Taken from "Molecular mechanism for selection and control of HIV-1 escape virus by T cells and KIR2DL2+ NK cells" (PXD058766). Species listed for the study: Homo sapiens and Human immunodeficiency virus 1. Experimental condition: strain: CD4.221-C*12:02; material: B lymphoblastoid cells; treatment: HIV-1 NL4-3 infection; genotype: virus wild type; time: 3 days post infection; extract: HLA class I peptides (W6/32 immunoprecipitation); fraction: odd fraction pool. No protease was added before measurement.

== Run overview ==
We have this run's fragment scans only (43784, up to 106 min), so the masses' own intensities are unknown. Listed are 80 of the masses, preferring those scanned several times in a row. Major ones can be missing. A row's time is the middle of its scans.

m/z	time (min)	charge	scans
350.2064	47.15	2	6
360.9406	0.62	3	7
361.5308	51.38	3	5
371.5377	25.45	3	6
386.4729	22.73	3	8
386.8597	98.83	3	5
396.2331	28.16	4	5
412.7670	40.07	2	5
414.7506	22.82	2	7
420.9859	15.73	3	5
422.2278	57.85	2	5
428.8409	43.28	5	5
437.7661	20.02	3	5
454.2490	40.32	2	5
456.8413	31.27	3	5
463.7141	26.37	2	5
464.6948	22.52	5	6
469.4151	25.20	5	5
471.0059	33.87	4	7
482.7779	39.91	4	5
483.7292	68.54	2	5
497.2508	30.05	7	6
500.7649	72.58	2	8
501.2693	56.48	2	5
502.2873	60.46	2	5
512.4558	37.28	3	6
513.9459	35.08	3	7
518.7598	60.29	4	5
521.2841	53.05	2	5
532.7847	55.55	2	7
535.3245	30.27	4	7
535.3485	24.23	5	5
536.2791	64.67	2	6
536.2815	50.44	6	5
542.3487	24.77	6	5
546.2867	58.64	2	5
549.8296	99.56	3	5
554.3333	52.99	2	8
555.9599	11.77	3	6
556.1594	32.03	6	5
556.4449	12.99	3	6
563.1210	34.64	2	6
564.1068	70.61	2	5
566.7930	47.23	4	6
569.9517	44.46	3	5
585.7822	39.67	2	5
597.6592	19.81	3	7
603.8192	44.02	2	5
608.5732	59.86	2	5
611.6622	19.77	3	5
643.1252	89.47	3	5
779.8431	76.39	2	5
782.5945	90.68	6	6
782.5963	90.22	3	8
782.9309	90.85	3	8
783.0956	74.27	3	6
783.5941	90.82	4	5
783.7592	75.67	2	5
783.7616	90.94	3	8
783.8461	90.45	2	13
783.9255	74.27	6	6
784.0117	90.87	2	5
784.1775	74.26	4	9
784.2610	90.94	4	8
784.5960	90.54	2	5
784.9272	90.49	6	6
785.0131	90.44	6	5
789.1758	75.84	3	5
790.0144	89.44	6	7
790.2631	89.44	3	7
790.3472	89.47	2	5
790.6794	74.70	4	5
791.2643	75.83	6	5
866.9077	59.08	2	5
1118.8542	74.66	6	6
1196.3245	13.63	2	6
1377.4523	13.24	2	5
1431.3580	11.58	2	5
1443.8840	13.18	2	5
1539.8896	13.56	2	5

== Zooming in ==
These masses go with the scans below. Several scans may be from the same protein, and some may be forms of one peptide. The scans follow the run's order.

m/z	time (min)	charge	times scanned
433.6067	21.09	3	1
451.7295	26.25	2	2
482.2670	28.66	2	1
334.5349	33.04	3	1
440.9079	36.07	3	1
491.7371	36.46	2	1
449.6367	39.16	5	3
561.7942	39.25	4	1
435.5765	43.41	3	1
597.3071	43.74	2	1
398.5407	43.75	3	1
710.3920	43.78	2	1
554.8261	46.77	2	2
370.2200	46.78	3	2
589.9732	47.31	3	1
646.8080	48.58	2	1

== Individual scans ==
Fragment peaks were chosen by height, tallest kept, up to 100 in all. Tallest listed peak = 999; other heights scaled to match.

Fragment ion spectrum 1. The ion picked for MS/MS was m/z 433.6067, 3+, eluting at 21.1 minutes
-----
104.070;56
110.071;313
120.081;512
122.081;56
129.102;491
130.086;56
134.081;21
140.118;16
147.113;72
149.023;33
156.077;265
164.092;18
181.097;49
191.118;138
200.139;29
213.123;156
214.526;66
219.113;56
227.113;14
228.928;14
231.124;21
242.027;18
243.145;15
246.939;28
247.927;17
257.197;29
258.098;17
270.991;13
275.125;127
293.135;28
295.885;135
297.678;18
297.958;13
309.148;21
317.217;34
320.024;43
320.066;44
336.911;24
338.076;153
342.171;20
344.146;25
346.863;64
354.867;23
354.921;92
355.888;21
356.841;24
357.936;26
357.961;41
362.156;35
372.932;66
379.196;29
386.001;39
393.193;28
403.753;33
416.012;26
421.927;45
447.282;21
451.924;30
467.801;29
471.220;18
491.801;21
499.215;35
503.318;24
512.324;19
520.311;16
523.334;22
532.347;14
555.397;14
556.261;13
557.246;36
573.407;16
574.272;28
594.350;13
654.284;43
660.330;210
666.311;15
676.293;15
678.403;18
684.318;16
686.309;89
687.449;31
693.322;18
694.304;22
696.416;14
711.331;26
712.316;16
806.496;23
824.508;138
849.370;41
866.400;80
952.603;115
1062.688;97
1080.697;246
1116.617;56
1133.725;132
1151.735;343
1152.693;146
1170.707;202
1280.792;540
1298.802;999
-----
Suggested sequence: FAKKHNKKGLK
Estimated confidence: 0.99
Other contenders: none in contention
From: Large ribosomal subunit protein eL29 (RPL29, P47914)
Annotated peaks: precursor = 1298.802, Imm-F = 120.081, y1-H2O = 129.102, y10 = 1151.735, Imm-H = 110.071, y9 = 1080.697, b10 = 1152.693, y7 = 824.508, a2 = 191.118, y8 = 952.603, y1 = 147.113, y1-NH3 = 130.086, b2 = 219.113, y3 = 317.217, y6 = 687.449, b8 2+ = 491.801, b5-H2O 2+ = 297.678, b9 2+ = 520.311, y5 = 573.407, b5-H2O = 594.350

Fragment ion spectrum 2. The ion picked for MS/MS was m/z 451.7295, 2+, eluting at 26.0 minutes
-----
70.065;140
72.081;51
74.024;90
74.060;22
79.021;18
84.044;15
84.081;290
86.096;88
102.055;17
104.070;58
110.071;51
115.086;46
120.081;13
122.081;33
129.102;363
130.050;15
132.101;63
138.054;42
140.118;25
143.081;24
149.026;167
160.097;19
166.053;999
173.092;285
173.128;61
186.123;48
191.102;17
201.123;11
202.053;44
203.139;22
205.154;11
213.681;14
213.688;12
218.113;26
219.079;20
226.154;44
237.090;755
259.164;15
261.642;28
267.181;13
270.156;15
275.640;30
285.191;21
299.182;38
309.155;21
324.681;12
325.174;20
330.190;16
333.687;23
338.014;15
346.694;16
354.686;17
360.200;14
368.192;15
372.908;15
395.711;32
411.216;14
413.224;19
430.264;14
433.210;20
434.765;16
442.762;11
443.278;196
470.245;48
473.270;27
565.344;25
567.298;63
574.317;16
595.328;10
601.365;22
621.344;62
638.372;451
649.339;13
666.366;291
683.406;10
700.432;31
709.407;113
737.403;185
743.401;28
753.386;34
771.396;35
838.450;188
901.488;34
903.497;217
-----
Suggested sequence: AARNGPVAM(ox)
Estimated confidence: 0.99
Other contenders: none in contention
From: Mitochondrial import inner membrane translocase subunit Tim17-A (TIMM17A, Q99595)
Annotated peaks: y1 = 166.053, y2 = 237.090, a7 = 638.372, b7 = 666.366, y2-CH4SO = 173.092, b8 = 737.403, Imm-P = 70.065, a8 = 709.407, b6 = 567.298, Imm-V = 72.081, b5 = 470.245, a2 = 115.086, b3 = 299.182, b6-NH3 2+ = 275.640, b2 = 143.081, b7 2+ = 333.687, b7-NH3 2+ = 325.174, y4 = 433.210, y2-H2O = 219.079, b4 = 413.224, y1-CH4SO = 102.055, int NGPV = 368.192, b8-H2O 2+ = 360.200, b7-NH3 = 649.339, b7-H2O 2+ = 324.681

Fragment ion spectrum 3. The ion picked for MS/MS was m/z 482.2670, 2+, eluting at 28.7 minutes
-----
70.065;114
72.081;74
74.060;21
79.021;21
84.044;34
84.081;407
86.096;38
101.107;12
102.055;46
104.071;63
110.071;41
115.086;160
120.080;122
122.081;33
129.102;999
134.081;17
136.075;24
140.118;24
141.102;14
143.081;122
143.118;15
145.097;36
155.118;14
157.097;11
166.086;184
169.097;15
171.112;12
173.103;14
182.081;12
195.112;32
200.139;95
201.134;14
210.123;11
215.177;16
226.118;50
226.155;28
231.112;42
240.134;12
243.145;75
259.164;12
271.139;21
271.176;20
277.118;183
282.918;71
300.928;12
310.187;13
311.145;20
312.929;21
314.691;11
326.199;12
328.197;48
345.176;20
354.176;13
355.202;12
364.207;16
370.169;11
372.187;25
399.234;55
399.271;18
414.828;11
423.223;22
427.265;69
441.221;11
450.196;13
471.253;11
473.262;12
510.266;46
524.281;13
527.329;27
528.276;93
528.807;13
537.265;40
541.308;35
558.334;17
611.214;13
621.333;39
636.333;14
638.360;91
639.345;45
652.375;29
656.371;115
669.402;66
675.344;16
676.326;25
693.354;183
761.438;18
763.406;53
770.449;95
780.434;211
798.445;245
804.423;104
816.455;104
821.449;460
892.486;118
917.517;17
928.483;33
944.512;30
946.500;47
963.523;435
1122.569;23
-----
Suggested sequence: AAKGVNKEF
Estimated confidence: 0.99
Other contenders: none in contention
From: DnaJ homolog subfamily A member 3, mitochondrial (DNAJA3, Q96EY1)
Annotated peaks: y7 = 821.449, precursor = 963.523, Imm-K-NH3 = 84.081, b8 = 798.445, b8-H2O = 780.434, y1 = 166.086, y6 = 693.354, y2-H2O = 277.118, a2 = 115.086, Imm-F = 120.080, b2 = 143.081, y8 = 892.486, y7-NH3 = 804.423, a8 = 770.449, Imm-V = 72.081, b5 = 427.265, b7 = 669.402, int KGVN = 399.234, b4 = 328.197, Imm-E = 102.055, y4 = 537.265, b6 = 541.308, Imm-E-H2O = 84.044, b7-NH3 = 652.375, int NKE = 372.187, y6-NH3 = 676.326, y3 = 423.223, int GVN = 271.139, b3 = 271.176, a5 = 399.271, y6-H2O = 675.344, y5 = 636.333, b4-H2O = 310.187, b6-NH3 = 524.281, int NKE-H2O = 354.176, Imm-K = 101.107, b7-H2O 2+ = 326.199, precursor-H2O 2+ = 473.262, int VNKE = 471.253

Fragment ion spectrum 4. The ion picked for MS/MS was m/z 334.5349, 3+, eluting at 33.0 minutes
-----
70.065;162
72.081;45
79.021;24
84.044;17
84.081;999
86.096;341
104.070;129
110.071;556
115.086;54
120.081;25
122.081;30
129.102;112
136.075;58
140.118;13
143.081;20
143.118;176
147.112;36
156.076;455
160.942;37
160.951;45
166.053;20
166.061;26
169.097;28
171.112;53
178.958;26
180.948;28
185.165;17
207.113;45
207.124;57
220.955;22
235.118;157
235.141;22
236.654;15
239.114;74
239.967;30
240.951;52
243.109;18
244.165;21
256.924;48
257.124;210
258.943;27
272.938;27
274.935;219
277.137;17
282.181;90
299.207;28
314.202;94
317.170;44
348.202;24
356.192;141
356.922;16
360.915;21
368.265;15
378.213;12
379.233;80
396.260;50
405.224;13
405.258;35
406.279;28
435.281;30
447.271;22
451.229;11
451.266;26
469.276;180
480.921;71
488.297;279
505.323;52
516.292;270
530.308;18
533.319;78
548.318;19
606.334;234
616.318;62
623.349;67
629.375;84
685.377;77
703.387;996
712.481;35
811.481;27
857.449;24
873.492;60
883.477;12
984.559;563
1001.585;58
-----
Suggested sequence: KGIPHLVTH
Estimated confidence: 0.99
Other contenders: none in contention
From: Small ribosomal subunit protein eS4, X isoform (RPS4X, P62701) (or a close relative)
Annotated peaks: Imm-K-NH3 = 84.081, y6 = 703.387, Imm-H = 110.071, y1 = 156.076, Imm-L/I = 86.096, b5-NH3 = 516.292, y5 = 606.334, y2 = 257.124, y4 = 469.276, int GI-CO = 143.118, Imm-P = 70.065, int PH = 235.118, y3 = 356.192, b3-NH3 = 282.181, b6-NH3 = 629.375, b4-NH3 = 379.233, b5 = 533.319, y6-H2O = 685.377, y2-H2O = 239.114, y8 = 873.492, precursor = 1001.585, int PH-CO = 207.124, int GI = 171.112, a5 = 505.323, b4 = 396.260, Imm-V = 72.081, b2-NH3 = 169.097, b3 = 299.207, y4-H2O = 451.266, int IPH = 348.202, int PHLV = 447.271, y4 2+ = 235.141, int PHLVT = 548.318, a4 = 368.265, int GIPH = 405.224

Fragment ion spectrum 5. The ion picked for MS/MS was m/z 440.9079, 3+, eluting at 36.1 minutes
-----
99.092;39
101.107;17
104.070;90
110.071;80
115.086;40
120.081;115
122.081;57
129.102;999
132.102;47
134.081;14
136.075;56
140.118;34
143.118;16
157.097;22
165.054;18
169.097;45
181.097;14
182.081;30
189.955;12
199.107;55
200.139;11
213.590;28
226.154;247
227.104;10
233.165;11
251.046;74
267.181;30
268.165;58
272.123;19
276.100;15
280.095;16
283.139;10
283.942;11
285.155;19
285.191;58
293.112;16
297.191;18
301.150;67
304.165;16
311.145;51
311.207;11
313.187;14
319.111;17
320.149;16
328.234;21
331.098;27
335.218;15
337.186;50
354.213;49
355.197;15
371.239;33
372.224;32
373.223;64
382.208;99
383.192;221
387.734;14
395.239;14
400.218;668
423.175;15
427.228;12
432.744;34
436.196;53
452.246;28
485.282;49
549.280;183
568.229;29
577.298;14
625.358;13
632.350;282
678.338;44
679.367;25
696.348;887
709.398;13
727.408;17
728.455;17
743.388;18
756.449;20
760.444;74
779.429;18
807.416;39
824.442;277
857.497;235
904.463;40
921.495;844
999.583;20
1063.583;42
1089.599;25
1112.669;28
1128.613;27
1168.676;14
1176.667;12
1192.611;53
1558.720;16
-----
Suggested sequence: KGVDPKFLRNM(ox)
Estimated confidence: 0.99
Other contenders: none in contention
From: Large ribosomal subunit protein eL29 (RPL29, P47914)
Annotated peaks: int GV-CO = 129.102, y5 = 696.348, y7 = 921.495, b4 = 400.218, y5-CH4SO = 632.350, y6 = 824.442, int PK = 226.154, y7-CH4SO = 857.497, b4-NH3 = 383.192, y4 = 549.280, Imm-F = 120.081, b4-H2O = 382.208, y6-CH4SO = 760.444, int PKF = 373.223, b3-NH3 = 268.165, b3 = 285.191, y3 = 436.196, y10 = 1192.611, y4-CH4SO = 485.282, b2-NH3 = 169.097, y7-NH3 = 904.463, y6-NH3 = 807.416, a4 = 372.224, b3-H2O = 267.181, y10-CH4SO = 1128.613, int GV = 157.097, int PKFLRN = 756.449, int GVD = 272.123, a1 = 101.107, y2 = 280.095, b6 2+ = 313.187

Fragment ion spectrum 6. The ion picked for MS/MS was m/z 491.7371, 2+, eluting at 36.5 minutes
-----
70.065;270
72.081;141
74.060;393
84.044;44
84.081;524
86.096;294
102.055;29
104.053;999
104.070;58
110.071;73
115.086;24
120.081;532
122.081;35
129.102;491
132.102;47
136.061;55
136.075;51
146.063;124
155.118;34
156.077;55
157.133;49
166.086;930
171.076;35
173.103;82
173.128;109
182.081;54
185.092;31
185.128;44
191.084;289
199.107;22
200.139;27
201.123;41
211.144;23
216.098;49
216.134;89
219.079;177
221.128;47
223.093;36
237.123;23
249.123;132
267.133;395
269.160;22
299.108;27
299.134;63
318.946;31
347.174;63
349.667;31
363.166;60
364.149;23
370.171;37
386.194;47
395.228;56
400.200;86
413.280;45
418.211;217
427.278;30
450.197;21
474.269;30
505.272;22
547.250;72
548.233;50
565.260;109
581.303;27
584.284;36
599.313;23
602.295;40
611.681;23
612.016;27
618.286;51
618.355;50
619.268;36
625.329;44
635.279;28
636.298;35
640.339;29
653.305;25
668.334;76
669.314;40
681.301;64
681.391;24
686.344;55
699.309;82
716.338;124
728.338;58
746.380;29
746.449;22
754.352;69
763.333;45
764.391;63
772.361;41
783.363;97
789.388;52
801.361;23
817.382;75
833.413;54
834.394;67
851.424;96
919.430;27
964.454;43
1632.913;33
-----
Suggested sequence: MSKAPSNTF
Estimated confidence: 0.99
Other contenders: none in contention
From: Serine/threonine-protein kinase SMG1 (SMG1, Q96Q15)
Annotated peaks: Imm-M = 104.053, y1 = 166.086, Imm-F = 120.081, Imm-K-NH3 = 84.081, y2 = 267.133, Imm-T = 74.060, a2 = 191.084, Imm-P = 70.065, b4 = 418.211, b2 = 219.079, y2-H2O = 249.123, b7 = 716.338, y5 = 565.260, y8 = 851.424, int SK = 216.134, b4-H2O = 400.200, b7-NH3 = 699.309, b8 = 817.382, y5-H2O = 547.250, y8-NH3 = 834.394, b3 = 347.174, int PSN = 299.134, y7 = 764.391, y3-H2O = 363.166, y8-H2O = 833.413, a8 = 789.388, y6-H2O = 618.286, y5-NH3 = 548.233, int NT = 216.098, b6 = 602.295, int APSN = 370.171, b6-H2O = 584.284, y6-NH3 = 619.268, y6 = 636.298, b7-H2O 2+ = 349.667, int PS = 185.092, y7-H2O = 746.380, int KA = 200.139, y3-NH3 = 364.149, y4-H2O = 450.197

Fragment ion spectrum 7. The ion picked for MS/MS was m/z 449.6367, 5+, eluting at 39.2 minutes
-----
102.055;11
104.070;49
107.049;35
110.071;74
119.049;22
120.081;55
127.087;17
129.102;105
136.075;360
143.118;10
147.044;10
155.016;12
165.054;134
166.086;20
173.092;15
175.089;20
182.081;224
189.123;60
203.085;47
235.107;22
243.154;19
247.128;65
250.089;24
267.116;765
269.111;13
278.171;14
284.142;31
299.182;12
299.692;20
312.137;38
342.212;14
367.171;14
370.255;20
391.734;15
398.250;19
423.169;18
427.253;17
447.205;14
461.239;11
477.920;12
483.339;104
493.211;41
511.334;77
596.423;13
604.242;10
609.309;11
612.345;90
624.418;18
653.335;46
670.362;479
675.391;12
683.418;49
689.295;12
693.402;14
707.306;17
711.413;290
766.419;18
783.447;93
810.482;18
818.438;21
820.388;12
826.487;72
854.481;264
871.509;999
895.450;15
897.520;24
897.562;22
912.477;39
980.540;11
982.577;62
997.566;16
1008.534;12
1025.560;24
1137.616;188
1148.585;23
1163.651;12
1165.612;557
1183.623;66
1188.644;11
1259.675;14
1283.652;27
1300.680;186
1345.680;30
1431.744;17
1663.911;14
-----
Suggested sequence: KKYTEYSFRVVAYNKHGPG
Estimated confidence: 0.90
Other contenders: none in contention
From: Neogenin (NEO1, Q92859)
Annotated peaks: Imm-Y = 136.075, b2 2+ = 129.102, Imm-H = 110.071, Imm-F = 120.081, y13 = 1431.744, y2 = 173.092, y4 = 367.171, y13 3+ = 477.920, Imm-E = 102.055, y6 = 609.309

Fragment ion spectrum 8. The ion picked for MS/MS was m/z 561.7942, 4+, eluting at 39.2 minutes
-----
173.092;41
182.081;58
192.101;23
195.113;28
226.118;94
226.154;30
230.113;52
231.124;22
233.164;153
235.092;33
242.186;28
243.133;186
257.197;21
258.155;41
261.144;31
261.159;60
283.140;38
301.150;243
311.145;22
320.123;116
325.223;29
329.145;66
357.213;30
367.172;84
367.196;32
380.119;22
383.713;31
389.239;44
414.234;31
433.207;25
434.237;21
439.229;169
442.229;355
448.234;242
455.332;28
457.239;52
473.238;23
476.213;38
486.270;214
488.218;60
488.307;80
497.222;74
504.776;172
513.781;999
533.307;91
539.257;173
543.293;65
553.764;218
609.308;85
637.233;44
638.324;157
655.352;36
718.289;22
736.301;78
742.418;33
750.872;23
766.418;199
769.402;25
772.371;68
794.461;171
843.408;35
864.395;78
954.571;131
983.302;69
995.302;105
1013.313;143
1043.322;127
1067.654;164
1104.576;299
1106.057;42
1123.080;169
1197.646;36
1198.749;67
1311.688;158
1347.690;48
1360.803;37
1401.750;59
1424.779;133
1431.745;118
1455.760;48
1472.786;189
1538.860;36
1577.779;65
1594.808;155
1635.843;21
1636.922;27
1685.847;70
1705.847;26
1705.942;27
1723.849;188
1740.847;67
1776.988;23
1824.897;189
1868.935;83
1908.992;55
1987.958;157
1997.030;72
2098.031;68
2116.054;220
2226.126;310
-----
The same neutral mass as scan 7, at another charge and at about the same time. The peaks in common include that scan's y2, y4, y6 and y13.
Suggested sequence: KKYTEYSFRVVAYNKHGPG
Estimated confidence: 0.99
Other contenders: none in contention
From: Neogenin (NEO1, Q92859)
Annotated peaks: y18 = 2116.054, b12 = 1472.786, y16 = 1824.897, y15 = 1723.849, y17 = 1987.958, y14 = 1594.808, y13 = 1431.745, y6 = 609.308, y4 = 367.172, b16-H2O = 1997.030, y7 = 772.371, y18-H2O = 2098.031, y14-NH3 = 1577.779, b4 2+ = 261.159, b11 = 1401.750, y3 = 230.113, b12-NH3 = 1455.760, y2 = 173.092, y11 = 1197.646, y8 = 843.408, y15-H2O = 1705.847, b2 = 257.197, b13 = 1635.843

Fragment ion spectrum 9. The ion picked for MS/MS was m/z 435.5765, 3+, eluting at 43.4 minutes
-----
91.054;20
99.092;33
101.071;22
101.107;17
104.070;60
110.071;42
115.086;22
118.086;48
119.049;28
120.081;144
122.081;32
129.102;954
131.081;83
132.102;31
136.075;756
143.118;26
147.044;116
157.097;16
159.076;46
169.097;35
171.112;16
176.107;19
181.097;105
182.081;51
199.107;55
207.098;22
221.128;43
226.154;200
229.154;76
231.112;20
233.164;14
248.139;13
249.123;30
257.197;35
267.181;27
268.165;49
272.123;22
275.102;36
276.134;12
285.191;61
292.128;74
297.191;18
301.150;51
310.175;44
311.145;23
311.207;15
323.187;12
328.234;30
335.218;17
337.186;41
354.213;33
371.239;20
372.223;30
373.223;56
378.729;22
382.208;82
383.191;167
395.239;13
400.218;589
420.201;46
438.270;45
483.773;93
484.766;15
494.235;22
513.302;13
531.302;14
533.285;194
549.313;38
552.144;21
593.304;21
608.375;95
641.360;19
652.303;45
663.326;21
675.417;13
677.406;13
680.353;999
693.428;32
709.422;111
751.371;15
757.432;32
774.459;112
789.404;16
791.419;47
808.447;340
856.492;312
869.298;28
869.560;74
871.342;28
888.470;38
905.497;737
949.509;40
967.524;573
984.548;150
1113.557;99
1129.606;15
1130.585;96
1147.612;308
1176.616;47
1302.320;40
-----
Compared with scan 5, this peptide measures about 15.99 Da lighter. Shared peaks include scan 5's b3 and b4. Moved by the same mass: scan 5's y3 to 420.201, y4 to 533.285, y5 to 680.353, y6 to 808.447, y7 to 905.497.
Suggested sequence: KGVDPKFLRNM
Estimated confidence: 0.99
Other contenders: none in contention
From: Large ribosomal subunit protein eL29 (RPL29, P47914)
Annotated peaks: y5 = 680.353, y7 = 905.497, b4 = 400.218, y6 = 808.447, y4 = 533.285, b4-NH3 = 383.191, Imm-F = 120.081, b4-H2O = 382.208, b3 = 285.191, int PKF = 373.223, b3-NH3 = 268.165, y6-NH3 = 791.419, y10 = 1176.616, y3 = 420.201, y7-NH3 = 888.470, b2-NH3 = 169.097, a3 = 257.197, a4 = 372.223, b3-H2O = 267.181, int GVD = 272.123, y5-NH3 = 663.326, a1 = 101.107, int FLRN = 531.302

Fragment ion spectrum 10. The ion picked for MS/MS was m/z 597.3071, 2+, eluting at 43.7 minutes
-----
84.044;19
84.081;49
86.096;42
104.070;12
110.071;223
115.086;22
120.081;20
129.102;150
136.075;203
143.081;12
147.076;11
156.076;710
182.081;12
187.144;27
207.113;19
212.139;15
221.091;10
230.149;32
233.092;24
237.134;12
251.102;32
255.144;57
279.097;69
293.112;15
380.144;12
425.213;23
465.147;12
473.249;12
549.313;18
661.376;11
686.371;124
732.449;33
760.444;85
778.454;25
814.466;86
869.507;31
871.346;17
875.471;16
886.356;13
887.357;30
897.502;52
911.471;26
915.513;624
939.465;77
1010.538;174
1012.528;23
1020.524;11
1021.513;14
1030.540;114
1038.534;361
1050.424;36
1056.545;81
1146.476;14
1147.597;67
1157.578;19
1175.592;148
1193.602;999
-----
Suggested sequence: YDTKGRFAVH
Estimated confidence: 0.99
Other contenders: none in contention
From: Small ribosomal subunit protein eS4, X isoform (RPS4X, P62701) (or a close relative)
Annotated peaks: precursor = 1193.602, y1 = 156.076, y8 = 915.513, b9 = 1038.534, Imm-H = 110.071, Imm-Y = 136.075, a9 = 1010.538, y6 = 686.371, y9 = 1030.540, y7 = 814.466, b8 = 939.465, b2 = 279.097, y2 = 255.144, y8-H2O = 897.502, Imm-K-NH3 = 84.081, a2 = 251.102, int TK = 230.149, a8 = 911.471, y9-H2O = 1012.528, Imm-F = 120.081, int TK-H2O = 212.139, b9-NH3 = 1021.513, y2-H2O = 237.134, y4 = 473.249, b3 = 380.144, b9-H2O = 1020.524

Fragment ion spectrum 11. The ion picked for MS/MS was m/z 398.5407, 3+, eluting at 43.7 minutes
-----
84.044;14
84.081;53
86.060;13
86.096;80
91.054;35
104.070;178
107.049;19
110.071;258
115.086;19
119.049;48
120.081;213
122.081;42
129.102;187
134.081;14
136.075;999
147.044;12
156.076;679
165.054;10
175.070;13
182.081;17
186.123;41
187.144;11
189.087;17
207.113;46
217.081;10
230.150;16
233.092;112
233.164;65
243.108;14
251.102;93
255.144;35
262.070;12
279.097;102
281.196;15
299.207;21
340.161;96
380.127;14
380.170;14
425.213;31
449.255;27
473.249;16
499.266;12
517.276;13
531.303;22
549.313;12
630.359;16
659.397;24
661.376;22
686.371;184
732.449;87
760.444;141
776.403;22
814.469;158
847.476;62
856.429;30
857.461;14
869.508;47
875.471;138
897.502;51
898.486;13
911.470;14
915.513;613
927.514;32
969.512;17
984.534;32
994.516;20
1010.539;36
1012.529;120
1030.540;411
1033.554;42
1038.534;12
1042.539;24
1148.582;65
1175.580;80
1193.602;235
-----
The same neutral mass as scan 10, in a different charge state and at about the same time. Recurring here: scan 10's b9, y1, y2, y4, y6, y7, y8 and y9.
Suggested sequence: YDTKGRFAVH
Estimated confidence: 0.99
Other contenders: none in contention
From: Small ribosomal subunit protein eS4, X isoform (RPS4X, P62701) (or a close relative)
Annotated peaks: Imm-Y = 136.075, y1 = 156.076, y8 = 915.513, y9 = 1030.540, Imm-H = 110.071, precursor = 1193.602, Imm-F = 120.081, y6 = 686.371, y7 = 814.469, y9-H2O = 1012.529, b2 = 279.097, a2 = 251.102, Imm-K-NH3 = 84.081, y8-H2O = 897.502, int KG = 186.123, a9 = 1010.539, y2 = 255.144, y8-H2O 2+ = 449.255, int DT-CO = 189.087, y4 = 473.249, int TK = 230.150, y8-NH3 = 898.486, b9 = 1038.534, int DT = 217.081

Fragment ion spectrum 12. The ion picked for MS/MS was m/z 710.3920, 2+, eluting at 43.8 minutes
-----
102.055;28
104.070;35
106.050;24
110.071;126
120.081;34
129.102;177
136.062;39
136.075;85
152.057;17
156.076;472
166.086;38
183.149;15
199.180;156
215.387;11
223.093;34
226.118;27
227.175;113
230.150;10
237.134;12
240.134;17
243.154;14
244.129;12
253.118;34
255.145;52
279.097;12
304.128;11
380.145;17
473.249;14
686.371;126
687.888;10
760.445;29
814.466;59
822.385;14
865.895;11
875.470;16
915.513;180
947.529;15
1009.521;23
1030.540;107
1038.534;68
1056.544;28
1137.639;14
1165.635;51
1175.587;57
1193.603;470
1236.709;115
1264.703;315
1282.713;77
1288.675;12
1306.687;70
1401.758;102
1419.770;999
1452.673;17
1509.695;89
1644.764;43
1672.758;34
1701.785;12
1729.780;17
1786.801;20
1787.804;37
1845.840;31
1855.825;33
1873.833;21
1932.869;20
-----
Relative to scan 11, this peptide measures about 226.17 Da heavier. Recurring here: scan 11's y1, y2, y4, y6, y7, y8 and y9. Moved by the same mass: that scan's b9 to 1264.703 (b11 here).
Suggested sequence: LIYDTKGRFAVH
Estimated confidence: 0.99
Other contenders: none in contention
From: Small ribosomal subunit protein eS4, X isoform (RPS4X, P62701)
Annotated peaks: precursor = 1419.770, y1 = 156.076, y10 = 1193.603, b11 = 1264.703, y8 = 915.513, a2 = 199.180, Imm-H = 110.071, y6 = 686.371, a11 = 1236.709, b2 = 227.175, y9 = 1030.540, Imm-Y = 136.075, y11 = 1306.687, y7 = 814.466, y10-H2O = 1175.587, y2 = 255.145, b10 = 1165.635, Imm-F = 120.081, int YDT = 380.145, b8 = 947.529, a10 = 1137.639, y4 = 473.249, int YD = 279.097, y11-H2O = 1288.675, y2-H2O = 237.134, int TK = 230.150

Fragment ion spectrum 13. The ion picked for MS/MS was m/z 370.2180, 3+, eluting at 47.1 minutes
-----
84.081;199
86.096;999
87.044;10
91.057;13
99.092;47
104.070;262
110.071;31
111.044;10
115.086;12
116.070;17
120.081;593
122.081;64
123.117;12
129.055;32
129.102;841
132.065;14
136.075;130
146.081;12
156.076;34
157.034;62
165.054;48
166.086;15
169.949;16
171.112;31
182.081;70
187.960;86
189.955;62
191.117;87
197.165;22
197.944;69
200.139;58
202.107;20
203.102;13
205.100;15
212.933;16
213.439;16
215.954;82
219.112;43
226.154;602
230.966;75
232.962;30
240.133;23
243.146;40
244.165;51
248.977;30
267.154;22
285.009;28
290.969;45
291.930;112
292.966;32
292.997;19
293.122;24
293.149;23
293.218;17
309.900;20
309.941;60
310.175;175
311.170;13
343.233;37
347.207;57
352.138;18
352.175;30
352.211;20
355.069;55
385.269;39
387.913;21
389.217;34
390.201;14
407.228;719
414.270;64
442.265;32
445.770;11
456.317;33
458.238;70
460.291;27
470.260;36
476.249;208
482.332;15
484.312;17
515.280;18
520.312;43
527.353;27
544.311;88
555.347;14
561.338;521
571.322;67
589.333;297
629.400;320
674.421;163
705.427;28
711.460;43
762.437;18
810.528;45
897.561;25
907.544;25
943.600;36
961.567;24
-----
Suggested sequence: FAKEILPKY
Estimated confidence: 0.99
Other contenders: none in contention
From: Heat shock factor protein 2 (HSF2, Q03933)
Annotated peaks: Imm-L/I = 86.096, y3 = 407.228, int PK = 226.154, Imm-F = 120.081, a5 = 561.338, b5 = 589.333, b4 = 476.249, Imm-K-NH3 = 84.081, y2 = 310.175, Imm-Y = 136.075, a2 = 191.117, y1 = 182.081, b4-H2O = 458.238, b5-H2O = 571.322, int AK = 200.139, b3 = 347.207, b2 = 219.112, y4 = 520.312, y3-H2O = 389.217, int AKEI = 442.265, y8 = 961.567, y2-NH3 = 293.149, y6 = 762.437, int KEIL = 484.312, y3-NH3 = 390.201, y7 2+ = 445.770

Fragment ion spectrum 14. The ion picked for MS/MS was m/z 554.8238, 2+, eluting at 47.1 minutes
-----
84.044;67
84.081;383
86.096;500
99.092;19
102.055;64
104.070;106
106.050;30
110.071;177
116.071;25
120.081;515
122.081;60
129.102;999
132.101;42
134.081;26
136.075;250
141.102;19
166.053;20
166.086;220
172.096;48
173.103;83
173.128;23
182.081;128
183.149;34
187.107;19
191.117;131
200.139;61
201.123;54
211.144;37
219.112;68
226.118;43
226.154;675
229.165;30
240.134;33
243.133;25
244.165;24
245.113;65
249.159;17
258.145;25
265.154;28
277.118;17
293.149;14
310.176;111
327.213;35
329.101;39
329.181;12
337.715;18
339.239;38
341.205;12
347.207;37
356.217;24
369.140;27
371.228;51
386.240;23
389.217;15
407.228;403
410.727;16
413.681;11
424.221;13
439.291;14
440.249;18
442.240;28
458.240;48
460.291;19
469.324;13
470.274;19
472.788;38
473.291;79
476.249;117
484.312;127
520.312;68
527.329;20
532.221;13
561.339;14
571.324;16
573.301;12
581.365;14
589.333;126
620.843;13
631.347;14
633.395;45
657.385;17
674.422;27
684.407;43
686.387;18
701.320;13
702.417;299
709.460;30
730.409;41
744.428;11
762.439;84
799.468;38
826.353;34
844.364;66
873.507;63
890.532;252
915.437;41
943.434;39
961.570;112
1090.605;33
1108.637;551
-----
Same neutral mass as scan 13, in a different charge state and at about the same time. Shared peaks include that scan's b4, b5, y1, y2, y3, y4, y6 and y8.
Suggested sequence: FAKEILPKY
Estimated confidence: 0.99
Other contenders: none in contention
From: Heat shock factor protein 2 (HSF2, Q03933)
Annotated peaks: precursor = 1108.637, Imm-F = 120.081, Imm-L/I = 86.096, y3 = 407.228, Imm-K-NH3 = 84.081, b6 = 702.417, y7 = 890.532, Imm-Y = 136.075, a2 = 191.117, y1 = 182.081, int KEIL = 484.312, b5 = 589.333, b4 = 476.249, y8 = 961.570, y2 = 310.176, y6 = 762.439, b2 = 219.112, y4 = 520.312, Imm-E-H2O = 84.044, Imm-E = 102.055, y7-NH3 = 873.507, int KEI = 371.228, b4-H2O = 458.240, y5 = 633.395, b6-H2O = 684.407, int LPK = 339.239, b7 = 799.468, b3 = 347.207, a6 = 674.422, int EIL = 356.217, b5-H2O = 571.324, y3-H2O = 389.217, y2-NH3 = 293.149, a5 = 561.339, int AKE = 329.181, y6-H2O = 744.428

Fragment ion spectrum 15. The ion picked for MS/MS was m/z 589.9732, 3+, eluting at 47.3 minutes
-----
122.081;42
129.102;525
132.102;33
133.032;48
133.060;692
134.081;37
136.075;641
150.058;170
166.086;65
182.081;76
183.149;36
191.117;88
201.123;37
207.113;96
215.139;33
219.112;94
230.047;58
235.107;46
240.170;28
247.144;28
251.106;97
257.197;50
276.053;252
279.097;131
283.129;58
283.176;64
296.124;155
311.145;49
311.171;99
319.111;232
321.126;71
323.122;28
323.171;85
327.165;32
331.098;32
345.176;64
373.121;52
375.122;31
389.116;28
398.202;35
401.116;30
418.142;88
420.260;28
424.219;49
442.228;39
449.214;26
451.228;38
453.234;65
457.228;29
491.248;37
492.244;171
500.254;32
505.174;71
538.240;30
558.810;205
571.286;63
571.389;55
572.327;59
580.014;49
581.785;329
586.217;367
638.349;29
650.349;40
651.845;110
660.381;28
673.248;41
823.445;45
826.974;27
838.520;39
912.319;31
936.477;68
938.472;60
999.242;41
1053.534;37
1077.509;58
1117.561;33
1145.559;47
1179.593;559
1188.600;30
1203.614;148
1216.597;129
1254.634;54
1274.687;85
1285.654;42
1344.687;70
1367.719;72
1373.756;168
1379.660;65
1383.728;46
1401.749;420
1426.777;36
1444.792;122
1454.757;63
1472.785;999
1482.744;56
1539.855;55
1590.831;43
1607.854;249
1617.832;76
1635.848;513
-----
Against scan 8, this peptide measures about 476.25 Da lighter. Shared peaks include scan 8's b2, b11, b12 and b13. Shifted by that mass: scan 8's y6 to 133.060 (y1 here), y7 to 296.124 (y2 here).
Suggested sequence: KKYTEYSFRVVAYN
Estimated confidence: 0.99
Other contenders: none in contention
From: Neogenin (NEO1, Q92859)
Annotated peaks: b12 = 1472.785, y1 = 133.060, Imm-Y = 136.075, b2 2+ = 129.102, b13 = 1635.848, b11 = 1401.749, a13 = 1607.854, a11 = 1373.756, y2 = 296.124, b9 = 1203.614, y2-NH3 = 279.097, a12 = 1444.792, b10 2+ = 651.845, int SF-CO = 207.113, b13-H2O = 1617.832, y8-NH3 = 938.472, b2 = 257.197, int SF = 235.107, b11-H2O = 1383.728, b10-NH3 = 1285.654, b5 = 650.349, b6-H2O 2+ = 398.202, b2-NH3 = 240.170, b3 = 420.260

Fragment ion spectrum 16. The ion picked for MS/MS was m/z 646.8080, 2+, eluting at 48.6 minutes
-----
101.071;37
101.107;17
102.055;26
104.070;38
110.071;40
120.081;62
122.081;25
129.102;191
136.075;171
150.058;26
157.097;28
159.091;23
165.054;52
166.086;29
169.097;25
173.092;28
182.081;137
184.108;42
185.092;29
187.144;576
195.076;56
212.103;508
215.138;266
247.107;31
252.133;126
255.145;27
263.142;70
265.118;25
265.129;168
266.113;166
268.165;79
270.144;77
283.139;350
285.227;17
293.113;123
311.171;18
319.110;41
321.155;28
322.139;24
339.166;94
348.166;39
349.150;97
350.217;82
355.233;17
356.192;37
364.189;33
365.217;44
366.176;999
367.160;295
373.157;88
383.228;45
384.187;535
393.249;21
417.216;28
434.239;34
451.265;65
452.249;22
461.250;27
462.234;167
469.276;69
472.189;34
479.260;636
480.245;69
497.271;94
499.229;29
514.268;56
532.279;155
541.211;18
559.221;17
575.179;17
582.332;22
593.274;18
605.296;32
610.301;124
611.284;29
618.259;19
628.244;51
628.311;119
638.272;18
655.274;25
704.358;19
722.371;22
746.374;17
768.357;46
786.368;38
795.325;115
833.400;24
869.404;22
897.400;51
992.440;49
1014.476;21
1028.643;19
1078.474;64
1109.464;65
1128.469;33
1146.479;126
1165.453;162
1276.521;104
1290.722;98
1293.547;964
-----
Suggested sequence: TIYESKM(ox)IEY
Estimated confidence: 0.90
Other contenders: none in contention
From: H/ACA ribonucleoprotein complex subunit DKC1 (DKC1, O60832)
Annotated peaks: a2 = 187.144, b2 = 215.138, Imm-Y = 136.075, y1 = 182.081, y2-H2O = 293.113, y8 = 1078.474, y7-H2O = 897.400, y6-H2O = 768.357, y6 = 786.368, Imm-E = 102.055, b6 = 722.371, b7 = 869.404, y8-CH4SO = 1014.476, b6-H2O = 704.358, Imm-K = 101.107

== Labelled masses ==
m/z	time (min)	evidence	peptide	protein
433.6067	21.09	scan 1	FAKKHNKKGLK	RPL29
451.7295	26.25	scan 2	AARNGPVAM(ox)	TIMM17A
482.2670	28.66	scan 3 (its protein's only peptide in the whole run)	AAKGVNKEF	DNAJA3 (rests on one peptide)
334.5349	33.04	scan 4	KGIPHLVTH	RPS4X (or a close relative)
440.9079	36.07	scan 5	KGVDPKFLRNM(ox)	RPL29
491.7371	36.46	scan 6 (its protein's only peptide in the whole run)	MSKAPSNTF	SMG1 (rests on one peptide)
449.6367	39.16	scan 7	KKYTEYSFRVVAYNKHGPG	NEO1
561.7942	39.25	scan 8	KKYTEYSFRVVAYNKHGPG	NEO1
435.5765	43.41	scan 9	KGVDPKFLRNM	RPL29
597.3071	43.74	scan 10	YDTKGRFAVH	RPS4X (or a close relative)
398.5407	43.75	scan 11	YDTKGRFAVH	RPS4X (or a close relative)
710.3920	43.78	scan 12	LIYDTKGRFAVH	RPS4X
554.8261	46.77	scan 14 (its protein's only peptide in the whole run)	FAKEILPKY	HSF2 (rests on one peptide)
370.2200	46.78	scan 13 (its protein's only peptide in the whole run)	FAKEILPKY	HSF2 (rests on one peptide)
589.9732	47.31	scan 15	KKYTEYSFRVVAYN	NEO1
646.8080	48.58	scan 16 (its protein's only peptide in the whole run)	TIYESKM(ox)IEY	DKC1 (rests on one peptide)

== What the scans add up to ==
- Scans 1, 5 and 9: 2 peptides of Large ribosomal subunit protein eL29 (RPL29, P47914). These scans cover residues 33-43 and 45-55 of its 159 residues.
- Scans 4, 10, 11 and 12: 3 peptides of Small ribosomal subunit protein eS4, X isoform (RPS4X, P62701). These scans cover residues 101-112 and 134-142 of its 263 residues. 2 of the peptides could also come from a close relative.
- Scans 7, 8 and 15: 2 peptides of Neogenin (NEO1, Q92859). These scans cover residues 600-618 of its 1461 residues.